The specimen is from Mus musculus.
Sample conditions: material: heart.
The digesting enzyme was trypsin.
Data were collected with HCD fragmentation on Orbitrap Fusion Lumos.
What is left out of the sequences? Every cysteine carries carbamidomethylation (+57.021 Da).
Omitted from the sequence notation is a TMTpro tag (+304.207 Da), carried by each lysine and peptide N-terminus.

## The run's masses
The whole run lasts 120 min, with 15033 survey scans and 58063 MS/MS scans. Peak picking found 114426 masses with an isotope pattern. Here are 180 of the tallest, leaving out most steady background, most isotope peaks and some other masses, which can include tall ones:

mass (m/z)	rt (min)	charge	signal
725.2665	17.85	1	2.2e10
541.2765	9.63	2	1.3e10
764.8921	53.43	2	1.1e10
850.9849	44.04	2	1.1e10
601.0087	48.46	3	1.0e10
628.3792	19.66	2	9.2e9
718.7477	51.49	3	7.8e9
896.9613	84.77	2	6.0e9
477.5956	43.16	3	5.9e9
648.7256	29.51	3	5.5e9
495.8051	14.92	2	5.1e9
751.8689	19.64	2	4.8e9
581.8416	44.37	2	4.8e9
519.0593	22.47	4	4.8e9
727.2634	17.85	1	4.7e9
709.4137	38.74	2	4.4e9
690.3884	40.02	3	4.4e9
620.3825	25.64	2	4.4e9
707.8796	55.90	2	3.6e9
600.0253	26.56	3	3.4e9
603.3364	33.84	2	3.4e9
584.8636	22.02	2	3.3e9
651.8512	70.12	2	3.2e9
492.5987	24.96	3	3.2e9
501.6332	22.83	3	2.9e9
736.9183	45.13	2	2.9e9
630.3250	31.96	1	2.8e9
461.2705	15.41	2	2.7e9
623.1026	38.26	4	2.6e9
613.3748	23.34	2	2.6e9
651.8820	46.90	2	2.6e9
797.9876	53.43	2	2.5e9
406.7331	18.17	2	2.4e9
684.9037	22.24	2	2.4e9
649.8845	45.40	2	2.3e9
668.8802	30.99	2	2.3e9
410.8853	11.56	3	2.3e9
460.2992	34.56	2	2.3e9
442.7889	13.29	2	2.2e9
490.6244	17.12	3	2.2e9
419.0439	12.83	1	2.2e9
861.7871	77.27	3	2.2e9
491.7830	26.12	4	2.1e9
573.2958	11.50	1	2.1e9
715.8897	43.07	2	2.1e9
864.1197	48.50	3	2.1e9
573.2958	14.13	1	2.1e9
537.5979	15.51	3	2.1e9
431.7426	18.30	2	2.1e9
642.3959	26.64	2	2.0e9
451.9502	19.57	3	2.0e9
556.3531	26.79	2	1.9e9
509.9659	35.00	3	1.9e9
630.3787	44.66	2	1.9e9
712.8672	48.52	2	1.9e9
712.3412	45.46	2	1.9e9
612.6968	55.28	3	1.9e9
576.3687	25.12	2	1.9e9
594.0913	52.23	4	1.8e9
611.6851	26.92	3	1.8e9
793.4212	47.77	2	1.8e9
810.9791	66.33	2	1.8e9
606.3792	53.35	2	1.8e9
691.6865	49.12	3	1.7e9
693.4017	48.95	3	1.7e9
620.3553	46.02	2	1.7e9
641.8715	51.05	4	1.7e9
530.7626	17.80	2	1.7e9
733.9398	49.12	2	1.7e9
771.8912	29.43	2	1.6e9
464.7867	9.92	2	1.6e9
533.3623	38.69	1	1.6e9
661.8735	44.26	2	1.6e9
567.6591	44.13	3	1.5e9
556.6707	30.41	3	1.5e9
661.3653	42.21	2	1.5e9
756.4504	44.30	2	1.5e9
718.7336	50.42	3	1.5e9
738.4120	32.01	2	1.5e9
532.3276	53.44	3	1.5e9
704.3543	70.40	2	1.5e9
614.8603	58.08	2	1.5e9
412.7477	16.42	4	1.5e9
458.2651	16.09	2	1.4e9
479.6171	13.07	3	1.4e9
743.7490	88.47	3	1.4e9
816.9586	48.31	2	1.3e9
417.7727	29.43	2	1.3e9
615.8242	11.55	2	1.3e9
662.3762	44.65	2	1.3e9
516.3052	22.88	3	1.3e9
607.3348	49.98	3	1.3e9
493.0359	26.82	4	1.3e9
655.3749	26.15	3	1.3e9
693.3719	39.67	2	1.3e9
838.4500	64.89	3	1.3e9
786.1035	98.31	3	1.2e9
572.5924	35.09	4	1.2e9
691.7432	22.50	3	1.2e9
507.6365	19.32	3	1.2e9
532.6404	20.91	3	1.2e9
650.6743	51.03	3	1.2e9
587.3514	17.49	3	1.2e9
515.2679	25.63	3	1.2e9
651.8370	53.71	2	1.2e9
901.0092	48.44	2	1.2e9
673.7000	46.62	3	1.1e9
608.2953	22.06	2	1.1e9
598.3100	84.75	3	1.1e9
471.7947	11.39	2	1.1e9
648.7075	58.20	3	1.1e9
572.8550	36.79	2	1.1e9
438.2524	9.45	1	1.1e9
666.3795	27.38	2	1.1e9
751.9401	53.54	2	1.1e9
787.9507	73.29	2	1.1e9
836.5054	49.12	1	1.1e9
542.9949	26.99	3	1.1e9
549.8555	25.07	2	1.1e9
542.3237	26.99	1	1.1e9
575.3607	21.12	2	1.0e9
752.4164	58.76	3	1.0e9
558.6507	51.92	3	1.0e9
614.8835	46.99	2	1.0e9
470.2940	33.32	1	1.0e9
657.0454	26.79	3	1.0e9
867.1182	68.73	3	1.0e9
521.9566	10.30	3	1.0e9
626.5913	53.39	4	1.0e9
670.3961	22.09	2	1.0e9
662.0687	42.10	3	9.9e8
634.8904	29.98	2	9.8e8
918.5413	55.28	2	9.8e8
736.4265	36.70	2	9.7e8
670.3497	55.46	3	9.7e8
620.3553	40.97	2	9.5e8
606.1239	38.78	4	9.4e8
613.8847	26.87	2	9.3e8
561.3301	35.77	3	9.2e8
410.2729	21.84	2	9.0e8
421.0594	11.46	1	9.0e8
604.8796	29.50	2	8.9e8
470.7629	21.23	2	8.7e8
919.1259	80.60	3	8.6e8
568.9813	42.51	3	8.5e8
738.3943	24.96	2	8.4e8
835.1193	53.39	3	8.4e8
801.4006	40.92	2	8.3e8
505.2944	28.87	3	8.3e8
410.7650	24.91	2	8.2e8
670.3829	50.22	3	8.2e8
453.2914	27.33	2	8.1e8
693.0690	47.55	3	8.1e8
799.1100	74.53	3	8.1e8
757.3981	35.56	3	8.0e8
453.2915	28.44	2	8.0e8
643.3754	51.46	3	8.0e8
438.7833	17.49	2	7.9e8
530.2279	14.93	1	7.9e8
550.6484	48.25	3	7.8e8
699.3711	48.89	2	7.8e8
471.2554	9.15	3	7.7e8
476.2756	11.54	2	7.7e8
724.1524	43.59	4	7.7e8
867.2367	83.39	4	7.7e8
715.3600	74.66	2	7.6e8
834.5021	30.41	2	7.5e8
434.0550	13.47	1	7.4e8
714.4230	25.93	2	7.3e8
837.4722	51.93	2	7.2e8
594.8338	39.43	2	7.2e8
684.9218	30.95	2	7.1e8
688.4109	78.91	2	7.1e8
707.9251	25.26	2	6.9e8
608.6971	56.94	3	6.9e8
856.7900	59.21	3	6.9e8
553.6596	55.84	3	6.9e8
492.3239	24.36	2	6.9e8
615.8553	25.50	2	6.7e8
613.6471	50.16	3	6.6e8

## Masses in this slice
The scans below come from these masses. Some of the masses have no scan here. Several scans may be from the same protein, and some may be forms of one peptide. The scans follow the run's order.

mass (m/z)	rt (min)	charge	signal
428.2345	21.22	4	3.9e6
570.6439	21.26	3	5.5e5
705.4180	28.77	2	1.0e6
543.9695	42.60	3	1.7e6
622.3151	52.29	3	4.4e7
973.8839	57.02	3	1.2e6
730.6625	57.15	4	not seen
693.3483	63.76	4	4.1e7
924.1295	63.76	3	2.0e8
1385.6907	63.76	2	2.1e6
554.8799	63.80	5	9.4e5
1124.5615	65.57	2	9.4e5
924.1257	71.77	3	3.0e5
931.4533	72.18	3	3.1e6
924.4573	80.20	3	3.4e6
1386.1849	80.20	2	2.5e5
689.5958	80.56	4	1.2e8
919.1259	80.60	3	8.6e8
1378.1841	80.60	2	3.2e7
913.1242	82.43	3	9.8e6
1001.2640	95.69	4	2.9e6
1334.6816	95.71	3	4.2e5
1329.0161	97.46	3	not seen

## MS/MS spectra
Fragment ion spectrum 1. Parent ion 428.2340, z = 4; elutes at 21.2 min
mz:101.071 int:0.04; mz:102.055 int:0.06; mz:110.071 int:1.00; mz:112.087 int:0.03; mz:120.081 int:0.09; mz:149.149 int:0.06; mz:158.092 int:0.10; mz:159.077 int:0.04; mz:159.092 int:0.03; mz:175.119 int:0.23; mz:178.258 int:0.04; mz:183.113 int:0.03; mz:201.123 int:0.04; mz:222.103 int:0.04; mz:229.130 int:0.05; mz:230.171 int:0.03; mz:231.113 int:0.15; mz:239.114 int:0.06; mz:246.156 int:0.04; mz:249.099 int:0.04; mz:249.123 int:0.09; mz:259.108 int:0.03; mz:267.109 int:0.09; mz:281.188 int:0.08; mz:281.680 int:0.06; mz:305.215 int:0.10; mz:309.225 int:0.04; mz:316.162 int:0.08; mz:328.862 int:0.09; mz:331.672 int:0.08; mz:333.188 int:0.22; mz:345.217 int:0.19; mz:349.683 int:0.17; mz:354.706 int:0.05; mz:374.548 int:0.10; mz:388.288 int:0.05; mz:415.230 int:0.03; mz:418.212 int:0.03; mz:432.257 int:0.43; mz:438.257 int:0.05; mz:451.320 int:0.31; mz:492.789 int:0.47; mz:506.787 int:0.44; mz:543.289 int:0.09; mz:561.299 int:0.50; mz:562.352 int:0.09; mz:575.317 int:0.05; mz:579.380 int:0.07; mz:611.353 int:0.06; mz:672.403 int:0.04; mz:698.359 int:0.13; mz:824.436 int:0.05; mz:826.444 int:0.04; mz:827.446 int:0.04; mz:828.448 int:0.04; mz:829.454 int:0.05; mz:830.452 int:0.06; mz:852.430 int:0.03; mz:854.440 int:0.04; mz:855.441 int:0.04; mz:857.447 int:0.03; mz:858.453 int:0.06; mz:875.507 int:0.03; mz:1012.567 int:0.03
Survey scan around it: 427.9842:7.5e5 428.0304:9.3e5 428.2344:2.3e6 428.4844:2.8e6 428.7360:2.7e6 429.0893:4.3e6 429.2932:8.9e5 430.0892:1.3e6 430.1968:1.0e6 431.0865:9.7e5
Peak annotations:
175.119,y1
246.156,y2
333.188,y3
432.257,y4
561.299,y5
698.359,y6
349.683,y6++
418.212,y7++
345.217,b3++
875.507,b4
438.257,b4++
1012.567,b5
506.787,b5++
575.317,b6++
158.092,y1-NH3
229.130,y2-NH3
316.162,y3-NH3
415.230,y4-NH3
543.289,y5-H2O
672.403,b3-NH3
159.077,internal-SA
239.114,internal-HE-CO
249.099,internal-HE-H2O
267.109,internal-HE
102.055,immonium E
110.071,immonium H
112.087,immonium R-NH3
159.092,immonium W
305.215,intact tag
Interpretation: LRDWHHEVSAR (99%)

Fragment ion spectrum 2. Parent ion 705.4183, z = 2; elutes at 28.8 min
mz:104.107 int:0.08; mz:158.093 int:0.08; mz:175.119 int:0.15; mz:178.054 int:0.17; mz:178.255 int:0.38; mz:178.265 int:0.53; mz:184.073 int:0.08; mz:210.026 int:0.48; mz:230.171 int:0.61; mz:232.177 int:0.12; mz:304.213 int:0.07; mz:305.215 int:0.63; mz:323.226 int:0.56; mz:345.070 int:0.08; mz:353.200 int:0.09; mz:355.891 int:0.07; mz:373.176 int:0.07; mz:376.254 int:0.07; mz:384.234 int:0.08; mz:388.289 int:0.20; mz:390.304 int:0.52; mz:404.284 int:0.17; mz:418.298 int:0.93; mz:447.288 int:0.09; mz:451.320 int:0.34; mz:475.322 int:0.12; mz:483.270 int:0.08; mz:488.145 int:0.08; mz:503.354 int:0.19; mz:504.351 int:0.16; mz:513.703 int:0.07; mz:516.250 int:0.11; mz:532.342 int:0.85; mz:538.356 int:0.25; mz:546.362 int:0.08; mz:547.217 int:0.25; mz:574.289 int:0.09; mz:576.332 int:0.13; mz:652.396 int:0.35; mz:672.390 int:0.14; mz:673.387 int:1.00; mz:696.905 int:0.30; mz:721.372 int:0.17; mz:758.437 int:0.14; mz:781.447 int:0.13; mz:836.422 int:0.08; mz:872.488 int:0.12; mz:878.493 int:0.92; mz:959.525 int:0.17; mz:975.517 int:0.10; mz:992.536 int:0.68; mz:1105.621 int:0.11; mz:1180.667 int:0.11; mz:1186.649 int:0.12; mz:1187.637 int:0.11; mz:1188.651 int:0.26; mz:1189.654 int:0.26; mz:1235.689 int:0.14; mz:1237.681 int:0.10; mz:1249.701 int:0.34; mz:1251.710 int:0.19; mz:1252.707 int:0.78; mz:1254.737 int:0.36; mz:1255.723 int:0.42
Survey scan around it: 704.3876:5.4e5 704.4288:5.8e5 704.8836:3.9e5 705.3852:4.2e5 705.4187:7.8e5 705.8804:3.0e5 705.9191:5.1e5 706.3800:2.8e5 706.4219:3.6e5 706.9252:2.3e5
Peak annotations:
451.320,y1
538.356,y2
652.396,y3
781.447,y4
878.493,y5
992.536,y6
418.298,b1
532.342,b2
758.437,b4
872.488,b5
959.525,b6
975.517,y6-NH3
390.304,a1
504.351,a2
696.905,precursor-NH3++
305.215,intact tag
Interpretation: INPENSK (99%)

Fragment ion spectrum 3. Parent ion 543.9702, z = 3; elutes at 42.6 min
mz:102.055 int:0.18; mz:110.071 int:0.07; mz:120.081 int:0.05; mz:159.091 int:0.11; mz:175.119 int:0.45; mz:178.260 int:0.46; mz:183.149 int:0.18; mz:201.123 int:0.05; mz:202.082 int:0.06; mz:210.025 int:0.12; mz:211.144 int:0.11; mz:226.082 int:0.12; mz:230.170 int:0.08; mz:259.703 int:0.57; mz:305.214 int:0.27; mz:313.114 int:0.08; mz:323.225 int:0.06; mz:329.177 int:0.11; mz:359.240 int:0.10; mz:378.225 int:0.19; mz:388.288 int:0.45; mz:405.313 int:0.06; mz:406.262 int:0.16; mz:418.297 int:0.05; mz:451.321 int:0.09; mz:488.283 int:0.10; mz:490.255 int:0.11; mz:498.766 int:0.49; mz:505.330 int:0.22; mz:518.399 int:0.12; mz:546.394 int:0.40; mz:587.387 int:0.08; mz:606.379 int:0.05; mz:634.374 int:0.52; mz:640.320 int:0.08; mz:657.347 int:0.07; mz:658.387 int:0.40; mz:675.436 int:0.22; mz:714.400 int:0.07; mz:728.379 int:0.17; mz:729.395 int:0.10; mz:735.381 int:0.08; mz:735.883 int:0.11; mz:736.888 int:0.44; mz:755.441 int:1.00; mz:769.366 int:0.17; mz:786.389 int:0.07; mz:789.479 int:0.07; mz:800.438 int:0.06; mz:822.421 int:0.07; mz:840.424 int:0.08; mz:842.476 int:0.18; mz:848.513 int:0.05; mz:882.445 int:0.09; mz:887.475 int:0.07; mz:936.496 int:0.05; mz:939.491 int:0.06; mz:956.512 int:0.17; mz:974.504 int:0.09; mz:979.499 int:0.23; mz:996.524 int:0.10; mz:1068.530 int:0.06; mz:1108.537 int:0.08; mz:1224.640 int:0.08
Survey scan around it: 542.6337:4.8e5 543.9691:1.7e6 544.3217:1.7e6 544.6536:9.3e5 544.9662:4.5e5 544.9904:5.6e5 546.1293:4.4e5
Peak annotations:
175.119,y1
657.347,y4
329.177,y4++
786.389,y5
996.524,y7
498.766,y7++
1224.640,y9
406.262,b1
505.330,b2
634.374,b3
640.320,y4-NH3
769.366,y5-NH3
882.445,y6-NH3
979.499,y7-NH3
490.255,y7-NH3++
1108.537,y8-NH3
606.379,a3
102.055,immonium E
305.214,intact tag
Interpretation: TVEPLEYYRR (99%)

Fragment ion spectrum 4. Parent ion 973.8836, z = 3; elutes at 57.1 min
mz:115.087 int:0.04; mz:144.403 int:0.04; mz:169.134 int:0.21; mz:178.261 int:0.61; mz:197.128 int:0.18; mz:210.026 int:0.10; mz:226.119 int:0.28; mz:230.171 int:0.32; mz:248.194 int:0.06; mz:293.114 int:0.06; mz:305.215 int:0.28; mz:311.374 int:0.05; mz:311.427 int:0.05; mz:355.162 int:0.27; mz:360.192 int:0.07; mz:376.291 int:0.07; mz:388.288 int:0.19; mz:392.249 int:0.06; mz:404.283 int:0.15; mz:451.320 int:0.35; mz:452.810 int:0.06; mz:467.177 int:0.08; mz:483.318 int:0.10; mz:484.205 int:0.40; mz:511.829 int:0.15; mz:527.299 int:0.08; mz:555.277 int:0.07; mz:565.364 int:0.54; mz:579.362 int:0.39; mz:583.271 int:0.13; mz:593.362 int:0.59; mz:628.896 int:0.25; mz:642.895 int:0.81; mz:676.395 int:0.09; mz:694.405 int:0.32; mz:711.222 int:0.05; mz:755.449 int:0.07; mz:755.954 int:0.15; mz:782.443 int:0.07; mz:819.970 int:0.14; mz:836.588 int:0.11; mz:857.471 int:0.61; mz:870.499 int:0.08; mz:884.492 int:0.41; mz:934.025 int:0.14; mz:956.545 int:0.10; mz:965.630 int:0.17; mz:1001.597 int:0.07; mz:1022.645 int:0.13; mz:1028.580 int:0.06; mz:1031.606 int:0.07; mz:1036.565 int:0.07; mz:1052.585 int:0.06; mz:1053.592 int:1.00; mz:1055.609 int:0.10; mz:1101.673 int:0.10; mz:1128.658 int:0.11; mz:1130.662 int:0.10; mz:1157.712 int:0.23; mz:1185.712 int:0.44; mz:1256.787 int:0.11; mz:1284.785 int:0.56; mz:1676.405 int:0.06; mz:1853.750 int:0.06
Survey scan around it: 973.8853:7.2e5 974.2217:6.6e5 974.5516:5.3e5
Peak annotations:
451.320,y1
565.364,y2
694.405,y3
857.471,y4
956.545,y5
1053.592,y6
527.299,y6++
404.283,b1
836.588,b2
965.630,b3
483.318,b3++
1022.645,b4
511.829,b4++
1185.712,b5
593.362,b5++
1284.785,b6
642.895,b6++
755.449,b8++
819.970,b9++
884.492,b10++
934.025,b11++
676.395,y3-H2O
1036.565,y6-NH3
376.291,a1
1157.712,a5
1256.787,a6
169.134,internal-VP-CO
197.128,internal-VP
226.119,internal-PQ
293.114,internal-YE
355.162,internal-PQE
360.192,internal-YVP
484.205,internal-PQEE
583.271,internal-PQEEV
782.443,internal-KEGY
305.215,intact tag
Interpretation: VKEGYVPQEEVPVYENK (99%)

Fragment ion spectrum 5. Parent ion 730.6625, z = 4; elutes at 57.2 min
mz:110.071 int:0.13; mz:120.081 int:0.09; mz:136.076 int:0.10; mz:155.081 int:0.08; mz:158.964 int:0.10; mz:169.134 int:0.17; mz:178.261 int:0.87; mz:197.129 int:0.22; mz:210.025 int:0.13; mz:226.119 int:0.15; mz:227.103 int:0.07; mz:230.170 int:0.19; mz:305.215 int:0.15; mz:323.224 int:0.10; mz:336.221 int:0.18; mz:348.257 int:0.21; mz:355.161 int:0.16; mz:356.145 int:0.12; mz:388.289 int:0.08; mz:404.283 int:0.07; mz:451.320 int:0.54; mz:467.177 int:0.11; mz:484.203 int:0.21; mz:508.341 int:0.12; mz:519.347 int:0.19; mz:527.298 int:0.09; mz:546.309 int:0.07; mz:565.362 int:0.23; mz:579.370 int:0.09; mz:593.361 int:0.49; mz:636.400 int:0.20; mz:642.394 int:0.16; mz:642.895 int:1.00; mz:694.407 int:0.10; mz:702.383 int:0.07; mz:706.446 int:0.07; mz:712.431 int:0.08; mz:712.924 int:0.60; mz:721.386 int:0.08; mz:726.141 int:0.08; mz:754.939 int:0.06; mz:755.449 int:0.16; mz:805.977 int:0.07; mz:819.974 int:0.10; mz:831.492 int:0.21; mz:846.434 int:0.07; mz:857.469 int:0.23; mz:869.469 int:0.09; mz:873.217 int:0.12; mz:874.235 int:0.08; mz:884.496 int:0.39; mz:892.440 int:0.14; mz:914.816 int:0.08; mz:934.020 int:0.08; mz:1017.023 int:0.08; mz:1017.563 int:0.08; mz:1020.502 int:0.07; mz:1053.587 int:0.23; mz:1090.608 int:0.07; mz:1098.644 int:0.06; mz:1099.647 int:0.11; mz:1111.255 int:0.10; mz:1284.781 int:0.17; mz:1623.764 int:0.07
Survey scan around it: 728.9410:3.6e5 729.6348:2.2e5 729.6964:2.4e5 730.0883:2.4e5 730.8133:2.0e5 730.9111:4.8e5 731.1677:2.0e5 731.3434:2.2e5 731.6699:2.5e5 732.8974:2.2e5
The same neutral mass as scan 4, in a different charge state and at about the same time. Recurring here: that scan's b10++, b11++, y1, y2, y3, y4, y6 and y6++.
Peak annotations:
451.320,y1
565.362,y2
694.407,y3
857.469,y4
1053.587,y6
527.298,y6++
404.283,b1
593.361,b5++
1284.781,b6
642.895,b6++
755.449,b8++
819.974,b9++
884.496,b10++
934.020,b11++
355.161,internal-PQE
484.203,internal-PQEE
136.076,immonium Y
305.215,intact tag
Interpretation: VKEGYVPQEEVPVYENK (99%)

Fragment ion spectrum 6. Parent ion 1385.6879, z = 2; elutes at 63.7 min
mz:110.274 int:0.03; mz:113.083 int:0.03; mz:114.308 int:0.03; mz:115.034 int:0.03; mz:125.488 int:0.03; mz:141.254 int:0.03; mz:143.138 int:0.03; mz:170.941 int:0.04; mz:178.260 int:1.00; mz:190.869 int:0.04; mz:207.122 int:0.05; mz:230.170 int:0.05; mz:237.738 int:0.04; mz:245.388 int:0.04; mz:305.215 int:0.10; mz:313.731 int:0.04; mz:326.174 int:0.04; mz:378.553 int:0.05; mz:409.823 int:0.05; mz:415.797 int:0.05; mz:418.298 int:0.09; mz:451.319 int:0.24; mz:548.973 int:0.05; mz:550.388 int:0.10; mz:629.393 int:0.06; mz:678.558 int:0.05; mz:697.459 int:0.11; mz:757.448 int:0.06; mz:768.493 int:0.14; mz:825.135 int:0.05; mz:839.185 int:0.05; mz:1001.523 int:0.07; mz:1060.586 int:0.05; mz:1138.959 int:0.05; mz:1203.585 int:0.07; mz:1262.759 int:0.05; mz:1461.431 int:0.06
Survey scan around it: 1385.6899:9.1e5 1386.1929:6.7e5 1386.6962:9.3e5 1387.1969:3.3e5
Peak annotations:
451.319,y1
550.388,y2
697.459,y3
768.493,y4
418.298,b1
629.393,b4-CH4SO
757.448,b5-CH4SO
1001.523,b7-CH4SO
305.215,intact tag
Interpretation: LM[Oxidation]AGQEDSNGCINYEAFVK (90%)

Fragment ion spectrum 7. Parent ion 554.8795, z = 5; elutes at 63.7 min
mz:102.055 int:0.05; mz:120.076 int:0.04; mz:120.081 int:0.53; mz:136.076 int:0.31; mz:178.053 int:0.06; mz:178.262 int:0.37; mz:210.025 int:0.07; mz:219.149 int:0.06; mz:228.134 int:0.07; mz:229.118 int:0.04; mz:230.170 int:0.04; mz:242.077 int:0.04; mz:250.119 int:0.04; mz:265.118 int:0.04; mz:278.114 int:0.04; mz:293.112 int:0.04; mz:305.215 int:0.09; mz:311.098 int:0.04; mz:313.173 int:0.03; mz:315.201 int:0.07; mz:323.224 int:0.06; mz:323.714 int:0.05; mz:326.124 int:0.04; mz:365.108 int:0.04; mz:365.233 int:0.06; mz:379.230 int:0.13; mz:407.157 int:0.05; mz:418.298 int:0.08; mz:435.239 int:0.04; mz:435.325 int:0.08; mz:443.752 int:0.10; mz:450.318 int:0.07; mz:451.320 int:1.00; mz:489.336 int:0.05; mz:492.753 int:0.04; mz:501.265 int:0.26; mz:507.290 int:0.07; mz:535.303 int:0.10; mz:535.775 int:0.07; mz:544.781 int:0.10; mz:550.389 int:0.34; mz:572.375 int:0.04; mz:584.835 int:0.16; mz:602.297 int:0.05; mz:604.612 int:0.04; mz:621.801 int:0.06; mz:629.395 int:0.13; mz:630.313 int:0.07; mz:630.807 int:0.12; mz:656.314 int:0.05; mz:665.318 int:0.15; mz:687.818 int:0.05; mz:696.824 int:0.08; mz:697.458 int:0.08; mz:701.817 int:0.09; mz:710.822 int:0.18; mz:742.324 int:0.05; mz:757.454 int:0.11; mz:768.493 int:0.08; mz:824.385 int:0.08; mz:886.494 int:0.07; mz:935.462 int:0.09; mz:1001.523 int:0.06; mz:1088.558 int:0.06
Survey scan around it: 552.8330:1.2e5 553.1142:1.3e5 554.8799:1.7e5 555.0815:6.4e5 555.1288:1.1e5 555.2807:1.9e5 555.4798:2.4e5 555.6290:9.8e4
Same neutral mass as scan 6, at another charge and at about the same time. The peaks in common include that scan's b1, y1, y2, y3 and y4.
Peak annotations:
451.320,y1
550.389,y2
697.458,y3
768.493,y4
418.298,b1
572.375,b3-CH4SO
629.395,b4-CH4SO
757.454,b5-CH4SO
886.494,b6-CH4SO
1001.523,b7-CH4SO
1088.558,b8-CH4SO
407.157,internal-NYE
102.055,immonium E
120.081,immonium F
136.076,immonium Y
305.215,intact tag
Interpretation: LM[Oxidation]AGQEDSNGCINYEAFVK (90%)

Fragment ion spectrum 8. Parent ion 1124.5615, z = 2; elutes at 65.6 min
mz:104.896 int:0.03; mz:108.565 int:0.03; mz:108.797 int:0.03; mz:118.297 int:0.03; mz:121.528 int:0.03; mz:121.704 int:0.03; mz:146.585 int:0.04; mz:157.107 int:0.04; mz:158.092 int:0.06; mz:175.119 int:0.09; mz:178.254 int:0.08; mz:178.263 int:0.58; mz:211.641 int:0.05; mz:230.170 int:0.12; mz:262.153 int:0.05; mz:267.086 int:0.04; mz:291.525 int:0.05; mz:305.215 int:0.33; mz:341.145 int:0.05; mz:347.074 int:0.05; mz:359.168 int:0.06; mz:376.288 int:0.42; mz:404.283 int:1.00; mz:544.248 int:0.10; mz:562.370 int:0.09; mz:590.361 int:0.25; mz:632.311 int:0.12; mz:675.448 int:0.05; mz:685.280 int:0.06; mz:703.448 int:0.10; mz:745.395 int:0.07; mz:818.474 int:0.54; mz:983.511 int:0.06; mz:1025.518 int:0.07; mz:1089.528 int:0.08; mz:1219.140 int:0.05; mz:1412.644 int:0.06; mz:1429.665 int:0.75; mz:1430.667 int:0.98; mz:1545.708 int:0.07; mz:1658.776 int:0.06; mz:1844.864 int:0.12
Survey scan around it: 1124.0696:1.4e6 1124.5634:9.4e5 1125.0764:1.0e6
Peak annotations:
175.119,y1
262.153,y2
632.311,y6
745.395,y7
1089.528,y10
1430.667,y13
1658.776,y15
1844.864,y16
404.283,b1
590.361,b2
703.448,b3
818.474,b4
157.107,y1-H2O
158.092,y1-NH3
359.168,y3-NH3
544.248,y5-NH3
1412.644,y13-H2O
376.288,a1
562.370,a2
675.448,a3
305.215,intact tag
Interpretation: VWLDPN[Deamidated]ETNEIANANSR (75%) or VWLDPNETN[Deamidated]EIANANSR (5%) or other (20%)
These differ only in where the modification sits.

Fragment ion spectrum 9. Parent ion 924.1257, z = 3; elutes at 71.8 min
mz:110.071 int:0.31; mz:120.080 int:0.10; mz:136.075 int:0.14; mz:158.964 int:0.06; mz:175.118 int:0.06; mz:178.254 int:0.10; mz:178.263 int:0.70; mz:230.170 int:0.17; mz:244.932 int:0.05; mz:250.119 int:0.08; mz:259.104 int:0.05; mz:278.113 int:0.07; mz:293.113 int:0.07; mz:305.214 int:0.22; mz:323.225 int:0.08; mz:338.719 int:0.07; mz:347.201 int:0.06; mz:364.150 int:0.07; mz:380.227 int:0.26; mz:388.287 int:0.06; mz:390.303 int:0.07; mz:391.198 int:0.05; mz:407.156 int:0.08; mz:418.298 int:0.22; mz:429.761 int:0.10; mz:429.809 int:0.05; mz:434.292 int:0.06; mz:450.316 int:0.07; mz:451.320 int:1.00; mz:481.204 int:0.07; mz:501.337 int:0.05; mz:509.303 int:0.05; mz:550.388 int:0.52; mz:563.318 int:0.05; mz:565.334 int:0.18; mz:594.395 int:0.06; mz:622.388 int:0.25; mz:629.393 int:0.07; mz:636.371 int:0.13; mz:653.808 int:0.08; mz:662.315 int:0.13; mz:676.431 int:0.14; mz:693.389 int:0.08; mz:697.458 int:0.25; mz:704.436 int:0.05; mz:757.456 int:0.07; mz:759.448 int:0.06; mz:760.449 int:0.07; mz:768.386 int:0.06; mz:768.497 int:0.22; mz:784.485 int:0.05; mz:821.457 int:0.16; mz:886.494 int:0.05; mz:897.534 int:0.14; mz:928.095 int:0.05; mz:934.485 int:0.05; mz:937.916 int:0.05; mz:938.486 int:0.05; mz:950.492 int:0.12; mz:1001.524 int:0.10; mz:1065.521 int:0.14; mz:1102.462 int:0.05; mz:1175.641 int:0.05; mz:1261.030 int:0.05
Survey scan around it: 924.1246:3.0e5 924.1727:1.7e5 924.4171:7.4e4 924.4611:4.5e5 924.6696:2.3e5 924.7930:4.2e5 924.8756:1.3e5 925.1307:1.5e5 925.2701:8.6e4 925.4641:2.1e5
Same neutral mass as scan 7, at another charge, but 8 min later. The peaks in common include scan 7's b1, y1, y2, y3 and y4.
Peak annotations:
451.320,y1
550.388,y2
697.458,y3
768.497,y4
897.534,y5
418.298,b1
565.334,b2
636.371,b3
693.389,b4
821.457,b5
950.492,b6
1065.521,b7
434.292,y1-NH3
501.337,b2-CH4SO
629.393,b4-CH4SO
757.456,b5-CH4SO
886.494,b6-CH4SO
1001.524,b7-CH4SO
390.303,a1
250.119,internal-NY-CO
259.104,internal-SNG
278.113,internal-NY
293.113,internal-YE
364.150,internal-YEA
391.198,internal-INY
407.156,internal-NYE
120.080,immonium F
136.075,immonium Y
305.214,intact tag
Interpretation: LM[Oxidation]AGQEDSNGCINYEAFVK (99%)

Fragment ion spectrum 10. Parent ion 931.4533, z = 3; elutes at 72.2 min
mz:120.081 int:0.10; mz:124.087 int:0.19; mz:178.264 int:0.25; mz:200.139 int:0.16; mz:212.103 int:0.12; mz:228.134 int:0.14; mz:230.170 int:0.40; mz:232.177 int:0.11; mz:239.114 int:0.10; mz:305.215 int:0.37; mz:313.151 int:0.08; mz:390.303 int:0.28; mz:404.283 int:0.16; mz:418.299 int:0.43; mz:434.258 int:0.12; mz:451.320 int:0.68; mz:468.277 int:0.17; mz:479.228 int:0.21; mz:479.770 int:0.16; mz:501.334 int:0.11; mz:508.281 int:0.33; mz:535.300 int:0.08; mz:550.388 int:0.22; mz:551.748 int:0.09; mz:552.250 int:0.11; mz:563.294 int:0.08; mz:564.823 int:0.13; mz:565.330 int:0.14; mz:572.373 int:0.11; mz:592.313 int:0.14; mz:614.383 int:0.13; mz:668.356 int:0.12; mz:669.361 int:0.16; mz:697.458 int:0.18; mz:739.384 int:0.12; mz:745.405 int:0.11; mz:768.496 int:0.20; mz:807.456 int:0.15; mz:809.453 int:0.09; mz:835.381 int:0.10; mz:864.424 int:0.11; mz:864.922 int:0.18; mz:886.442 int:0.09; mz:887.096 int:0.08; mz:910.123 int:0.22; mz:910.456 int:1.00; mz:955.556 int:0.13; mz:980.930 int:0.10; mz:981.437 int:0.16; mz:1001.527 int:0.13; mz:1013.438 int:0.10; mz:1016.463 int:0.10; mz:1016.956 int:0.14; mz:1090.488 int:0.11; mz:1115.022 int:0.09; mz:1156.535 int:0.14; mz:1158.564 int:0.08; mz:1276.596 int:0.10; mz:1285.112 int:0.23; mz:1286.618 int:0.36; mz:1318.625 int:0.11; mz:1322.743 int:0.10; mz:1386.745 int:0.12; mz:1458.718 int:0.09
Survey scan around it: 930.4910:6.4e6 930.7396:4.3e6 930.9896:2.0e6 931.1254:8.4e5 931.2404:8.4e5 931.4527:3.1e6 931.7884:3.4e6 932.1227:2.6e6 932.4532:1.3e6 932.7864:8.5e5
Peak annotations:
451.320,y1
550.388,y2
697.458,y3
768.496,y4
864.424,y12++
418.299,b1
565.330,b2
501.334,b2-CH4SO
572.373,b3-CH4SO
1001.527,b7-CH4SO
390.303,a1
910.123,precursor-CH4SO+++
120.081,immonium F
305.215,intact tag
864.922,y12++ iso1
Interpretation: LM[Oxidation]AGQEDSNGCINYEAFVK, carrying a sodium ion in place of a proton (+21.982 Da) at an undetermined site (40%) or other (60%)

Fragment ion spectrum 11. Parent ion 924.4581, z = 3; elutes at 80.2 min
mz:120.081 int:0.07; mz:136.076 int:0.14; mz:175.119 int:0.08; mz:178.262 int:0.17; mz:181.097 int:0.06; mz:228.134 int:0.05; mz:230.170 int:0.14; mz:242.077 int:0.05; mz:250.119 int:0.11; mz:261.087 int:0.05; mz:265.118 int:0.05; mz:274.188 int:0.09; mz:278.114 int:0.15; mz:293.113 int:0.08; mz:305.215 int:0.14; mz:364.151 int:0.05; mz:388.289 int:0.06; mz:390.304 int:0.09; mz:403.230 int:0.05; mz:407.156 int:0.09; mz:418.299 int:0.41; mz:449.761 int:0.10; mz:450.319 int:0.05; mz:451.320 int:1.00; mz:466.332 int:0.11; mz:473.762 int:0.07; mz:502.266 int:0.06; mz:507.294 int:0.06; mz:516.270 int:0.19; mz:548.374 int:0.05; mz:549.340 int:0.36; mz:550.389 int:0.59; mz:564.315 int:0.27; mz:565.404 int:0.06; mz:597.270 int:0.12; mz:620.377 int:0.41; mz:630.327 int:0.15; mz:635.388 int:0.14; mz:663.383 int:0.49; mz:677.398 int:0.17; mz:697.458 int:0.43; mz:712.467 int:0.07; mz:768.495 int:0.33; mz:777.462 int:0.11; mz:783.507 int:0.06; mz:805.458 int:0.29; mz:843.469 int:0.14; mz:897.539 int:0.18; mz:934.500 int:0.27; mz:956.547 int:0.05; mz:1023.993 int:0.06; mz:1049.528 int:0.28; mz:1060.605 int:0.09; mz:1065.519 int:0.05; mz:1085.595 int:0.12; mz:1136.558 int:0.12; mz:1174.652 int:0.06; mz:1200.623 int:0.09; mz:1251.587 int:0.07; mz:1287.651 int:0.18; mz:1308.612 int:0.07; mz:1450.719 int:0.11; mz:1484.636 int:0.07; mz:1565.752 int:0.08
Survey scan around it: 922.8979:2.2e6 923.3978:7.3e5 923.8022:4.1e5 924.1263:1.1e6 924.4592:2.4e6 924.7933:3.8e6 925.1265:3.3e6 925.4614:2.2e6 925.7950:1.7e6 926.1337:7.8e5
Relative to scan 6, the neutral mass is about 0.99 Da heavier. Shared peaks include that scan's b1, y1, y2, y3 and y4.
Peak annotations:
451.320,y1
550.389,y2
697.458,y3
768.495,y4
897.539,y5
1060.605,y6
1174.652,y7
418.299,b1
1065.519,b7
1484.636,b11
390.304,a1
364.151,internal-YEA
407.156,internal-NYE
120.081,immonium F
136.076,immonium Y
305.215,intact tag
Interpretation: LM[Oxidation]AGQEDSN[Deamidated]GCINYEAFVK (95%)

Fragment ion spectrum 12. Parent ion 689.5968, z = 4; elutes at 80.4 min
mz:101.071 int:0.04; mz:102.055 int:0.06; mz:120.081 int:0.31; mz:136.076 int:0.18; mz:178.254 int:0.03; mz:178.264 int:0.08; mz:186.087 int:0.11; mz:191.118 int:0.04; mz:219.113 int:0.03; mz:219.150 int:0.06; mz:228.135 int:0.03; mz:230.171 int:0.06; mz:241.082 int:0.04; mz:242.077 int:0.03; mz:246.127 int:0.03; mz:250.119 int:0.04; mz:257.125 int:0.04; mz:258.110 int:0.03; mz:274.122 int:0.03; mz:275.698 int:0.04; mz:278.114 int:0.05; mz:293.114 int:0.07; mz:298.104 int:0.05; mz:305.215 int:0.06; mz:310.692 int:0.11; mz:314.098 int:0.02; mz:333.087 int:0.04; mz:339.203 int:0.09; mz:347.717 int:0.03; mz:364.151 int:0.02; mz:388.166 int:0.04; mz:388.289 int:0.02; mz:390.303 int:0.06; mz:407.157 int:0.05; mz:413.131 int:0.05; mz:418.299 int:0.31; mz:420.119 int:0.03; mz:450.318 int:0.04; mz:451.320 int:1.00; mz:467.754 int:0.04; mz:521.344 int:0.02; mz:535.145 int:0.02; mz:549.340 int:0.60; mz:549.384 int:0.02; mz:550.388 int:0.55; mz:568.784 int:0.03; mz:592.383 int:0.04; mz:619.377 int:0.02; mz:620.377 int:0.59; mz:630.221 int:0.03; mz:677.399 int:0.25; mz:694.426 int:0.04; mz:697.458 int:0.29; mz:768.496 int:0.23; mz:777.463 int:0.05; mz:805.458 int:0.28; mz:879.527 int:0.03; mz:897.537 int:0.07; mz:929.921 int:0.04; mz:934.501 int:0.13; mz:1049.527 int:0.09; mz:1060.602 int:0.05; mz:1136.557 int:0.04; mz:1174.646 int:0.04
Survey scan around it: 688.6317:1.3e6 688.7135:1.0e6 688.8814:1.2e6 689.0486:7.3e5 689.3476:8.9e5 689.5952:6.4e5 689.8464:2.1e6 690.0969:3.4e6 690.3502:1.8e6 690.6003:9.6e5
Against scan 11, the neutral mass is about 15.99 Da lighter. Recurring here: that scan's b1, y1, y2, y3, y4, y5, y6 and y7. Shifted by that mass: that scan's b7 to 1049.527.
Peak annotations:
451.320,y1
550.388,y2
275.698,y2++
697.458,y3
768.496,y4
897.537,y5
1060.602,y6
1174.646,y7
418.299,b1
549.340,b2
620.377,b3
677.399,b4
805.458,b5
934.501,b6
1049.527,b7
1136.557,b8
879.527,y5-H2O
390.303,a1
521.344,a2
592.383,a3
777.463,a5
186.087,internal-GQ
191.118,internal-AF-CO
219.113,internal-AF
228.135,internal-IN
246.127,internal-CI-CO
250.119,internal-NY-CO
257.125,internal-AGQ
258.110,internal-QE
274.122,internal-CI
278.114,internal-NY
293.114,internal-YE
333.087,internal-N[Deamidated]GC
364.151,internal-YEA
388.166,internal-CIN
407.157,internal-NYE
420.119,internal-SN[Deamidated]GC
101.071,immonium Q
102.055,immonium E
120.081,immonium F
136.076,immonium Y
305.215,intact tag
Interpretation: LMAGQEDSN[Deamidated]GCINYEAFVK (90%)

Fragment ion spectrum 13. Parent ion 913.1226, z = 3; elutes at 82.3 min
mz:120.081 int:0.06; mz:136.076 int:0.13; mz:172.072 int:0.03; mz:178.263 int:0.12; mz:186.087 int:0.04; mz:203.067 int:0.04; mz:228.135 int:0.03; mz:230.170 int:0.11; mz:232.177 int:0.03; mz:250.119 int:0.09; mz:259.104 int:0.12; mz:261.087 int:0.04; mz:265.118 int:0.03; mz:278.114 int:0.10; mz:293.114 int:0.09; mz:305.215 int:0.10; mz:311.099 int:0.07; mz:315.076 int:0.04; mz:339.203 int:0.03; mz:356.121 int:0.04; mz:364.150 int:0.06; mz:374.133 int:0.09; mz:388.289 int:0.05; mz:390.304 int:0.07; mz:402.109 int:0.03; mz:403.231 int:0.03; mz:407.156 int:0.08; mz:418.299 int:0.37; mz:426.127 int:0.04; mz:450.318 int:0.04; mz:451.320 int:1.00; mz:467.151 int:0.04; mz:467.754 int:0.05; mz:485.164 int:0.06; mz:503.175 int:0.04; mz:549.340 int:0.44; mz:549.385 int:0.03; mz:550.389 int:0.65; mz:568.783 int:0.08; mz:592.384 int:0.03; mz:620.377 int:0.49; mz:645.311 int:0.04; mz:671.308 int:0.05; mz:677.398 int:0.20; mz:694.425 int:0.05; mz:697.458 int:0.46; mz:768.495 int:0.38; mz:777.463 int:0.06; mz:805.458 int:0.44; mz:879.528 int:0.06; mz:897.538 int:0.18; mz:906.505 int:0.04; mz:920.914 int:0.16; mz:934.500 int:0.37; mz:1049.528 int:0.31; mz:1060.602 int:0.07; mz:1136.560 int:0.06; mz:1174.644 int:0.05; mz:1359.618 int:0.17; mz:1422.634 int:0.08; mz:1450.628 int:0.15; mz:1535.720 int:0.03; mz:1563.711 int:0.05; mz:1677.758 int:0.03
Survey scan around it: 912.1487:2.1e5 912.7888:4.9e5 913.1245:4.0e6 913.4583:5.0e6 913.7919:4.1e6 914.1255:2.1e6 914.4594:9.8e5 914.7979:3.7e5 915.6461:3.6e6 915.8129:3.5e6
Against scan 12, this peptide measures about 18.01 Da lighter. Recurring here: scan 12's b8, y1, y2, y3, y4, y5, y6 and y7.
Peak annotations:
451.320,y1
550.389,y2
697.458,y3
768.495,y4
897.538,y5
1060.602,y6
1174.644,y7
418.299,b1
549.340,b2
620.377,b3
677.398,b4
805.458,b5
934.500,b6
1049.528,b7
1136.560,b8
1450.628,b11
1563.711,b12
1677.758,b13
879.528,y5-H2O
390.304,a1
592.384,a3
777.463,a5
906.505,a6
1422.634,a11
1535.720,a12
186.087,internal-GQ
203.067,internal-DS
228.135,internal-IN
250.119,internal-NY-CO
265.118,internal-YE-CO
278.114,internal-NY
293.114,internal-YE
315.076,internal-N[Ammonia-loss]GC
364.150,internal-YEA
402.109,internal-SN[Ammonia-loss]GC
407.156,internal-NYE
120.081,immonium F
136.076,immonium Y
305.215,intact tag
Interpretation: LMAGQEDSN[Ammonia-loss]GCINYEAFVK (75%) or other (25%)

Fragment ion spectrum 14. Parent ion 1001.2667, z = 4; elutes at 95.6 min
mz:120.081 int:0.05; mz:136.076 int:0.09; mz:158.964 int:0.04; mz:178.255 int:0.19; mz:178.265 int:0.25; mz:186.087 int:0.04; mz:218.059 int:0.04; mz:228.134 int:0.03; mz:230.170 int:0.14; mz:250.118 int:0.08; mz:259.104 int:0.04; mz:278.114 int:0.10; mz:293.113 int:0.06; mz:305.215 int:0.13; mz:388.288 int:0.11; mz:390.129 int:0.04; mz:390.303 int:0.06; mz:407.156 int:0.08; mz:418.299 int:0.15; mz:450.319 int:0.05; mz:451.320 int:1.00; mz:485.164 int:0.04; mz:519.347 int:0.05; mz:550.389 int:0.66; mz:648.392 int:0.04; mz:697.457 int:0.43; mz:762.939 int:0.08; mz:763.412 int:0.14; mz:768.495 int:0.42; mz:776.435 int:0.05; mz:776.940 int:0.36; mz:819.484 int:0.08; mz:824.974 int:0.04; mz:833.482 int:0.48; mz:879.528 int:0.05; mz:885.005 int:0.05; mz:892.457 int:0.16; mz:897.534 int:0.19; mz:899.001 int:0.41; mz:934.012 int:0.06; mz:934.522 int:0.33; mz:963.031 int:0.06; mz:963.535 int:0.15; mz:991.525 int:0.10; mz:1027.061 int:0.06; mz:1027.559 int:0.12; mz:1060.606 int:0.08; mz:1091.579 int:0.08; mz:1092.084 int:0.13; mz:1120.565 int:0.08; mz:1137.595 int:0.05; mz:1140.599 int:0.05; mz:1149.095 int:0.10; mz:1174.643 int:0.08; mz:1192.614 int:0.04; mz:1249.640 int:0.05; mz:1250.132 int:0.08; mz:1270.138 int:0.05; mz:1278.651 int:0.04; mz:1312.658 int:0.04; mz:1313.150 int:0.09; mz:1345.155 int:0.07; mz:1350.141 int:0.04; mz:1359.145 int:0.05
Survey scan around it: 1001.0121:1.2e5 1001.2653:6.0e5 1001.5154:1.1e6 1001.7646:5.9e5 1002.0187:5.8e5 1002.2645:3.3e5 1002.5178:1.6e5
Against scan 6, this peptide measures about 1231.68 Da heavier. The peaks in common include scan 6's b1, y1, y2, y3 and y4.
Peak annotations:
451.320,y1
550.389,y2
697.457,y3
768.495,y4
897.534,y5
1060.606,y6
1174.643,y7
418.299,b1
519.347,b2
648.392,b3
763.412,b4
892.457,b5
991.525,b6
1120.565,b7
776.940,b8++
833.482,b9++
899.001,b10++
934.522,b11++
963.031,b12++
1027.061,b13++
1091.579,b14++
1149.095,b15++
1192.614,b16++
1249.640,b17++
879.528,y5-H2O
824.974,b9-NH3++
390.303,a1
963.535,a6
186.087,internal-GQ
218.059,internal-GC
228.134,internal-IN
250.118,internal-NY-CO
259.104,internal-SNG
278.114,internal-NY
293.113,internal-YE
407.156,internal-NYE
120.081,immonium F
136.076,immonium Y
305.215,intact tag
1027.559,b13++ iso1
1092.084,b14++ iso1
1250.132,b17++ iso1
Interpretation: LTEDEVEKLMAGQEDSNGCINYEAFVK (99%)

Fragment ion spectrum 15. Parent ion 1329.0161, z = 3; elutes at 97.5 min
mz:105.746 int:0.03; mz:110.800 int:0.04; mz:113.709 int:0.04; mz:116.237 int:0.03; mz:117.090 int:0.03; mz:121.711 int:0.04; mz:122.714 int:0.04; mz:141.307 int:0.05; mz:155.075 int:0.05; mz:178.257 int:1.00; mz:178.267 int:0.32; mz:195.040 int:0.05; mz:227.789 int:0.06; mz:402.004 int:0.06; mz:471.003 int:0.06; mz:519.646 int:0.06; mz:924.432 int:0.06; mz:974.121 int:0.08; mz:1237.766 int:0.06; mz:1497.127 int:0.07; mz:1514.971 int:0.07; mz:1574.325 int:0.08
Peak annotations: none made
Interpretation: no peptide assigned

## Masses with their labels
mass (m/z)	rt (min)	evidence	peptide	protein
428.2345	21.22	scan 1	LRDWHHEVSAR	Pdlim5 (or a close relative)
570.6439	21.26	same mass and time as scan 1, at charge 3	LRDWHHEVSAR	Pdlim5 (or a close relative)
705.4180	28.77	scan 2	INPENSK	Nudc
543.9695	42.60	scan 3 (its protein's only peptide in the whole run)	TVEPLEYYRR	Exosc8 (rests on one peptide)
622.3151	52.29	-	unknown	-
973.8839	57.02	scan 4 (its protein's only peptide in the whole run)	VKEGYVPQEEVPVYENK	Pym1 (rests on one peptide)
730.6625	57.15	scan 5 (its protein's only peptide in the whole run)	VKEGYVPQEEVPVYENK	Pym1 (rests on one peptide)
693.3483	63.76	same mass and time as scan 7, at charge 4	LM[Oxidation]AGQEDSNGCINYEAFVK	Myl3
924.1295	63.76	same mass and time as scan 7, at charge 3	LM[Oxidation]AGQEDSNGCINYEAFVK	Myl3
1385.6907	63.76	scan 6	LM[Oxidation]AGQEDSNGCINYEAFVK	Myl3
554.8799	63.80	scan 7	LM[Oxidation]AGQEDSNGCINYEAFVK	Myl3
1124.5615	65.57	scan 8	VWLDPN[Deamidated]ETNEIANANSR (site uncertain)	Rpl19
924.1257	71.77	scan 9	LM[Oxidation]AGQEDSNGCINYEAFVK	Myl3
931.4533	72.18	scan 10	LM[Oxidation]AGQEDSNGCINYEAFVK with a sodium ion in place of a proton (+21.982 Da); the site is not settled (only a guess)	Myl3, if the peptide is right
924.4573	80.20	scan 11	LM[Oxidation]AGQEDSN[Deamidated]GCINYEAFVK	Myl3
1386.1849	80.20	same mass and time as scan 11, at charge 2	LM[Oxidation]AGQEDSN[Deamidated]GCINYEAFVK	Myl3
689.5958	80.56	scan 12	LMAGQEDSN[Deamidated]GCINYEAFVK	Myl3
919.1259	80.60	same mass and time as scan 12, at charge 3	LMAGQEDSN[Deamidated]GCINYEAFVK	Myl3
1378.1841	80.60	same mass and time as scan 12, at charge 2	LMAGQEDSN[Deamidated]GCINYEAFVK	Myl3
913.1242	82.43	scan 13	LMAGQEDSN[Ammonia-loss]GCINYEAFVK (uncertain)	Myl3, if the peptide is right
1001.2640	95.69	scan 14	LTEDEVEKLMAGQEDSNGCINYEAFVK	Myl3
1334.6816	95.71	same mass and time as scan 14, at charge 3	LTEDEVEKLMAGQEDSNGCINYEAFVK	Myl3
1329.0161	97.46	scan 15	unknown	-

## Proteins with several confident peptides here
- Scans 6, 7, 9, 11, 12 and 14: 2 peptides of Myosin light chain 3 (Myl3, P09542). These scans cover residues 173-199 of its 204 residues. Scans 10 and 13 may belong here too.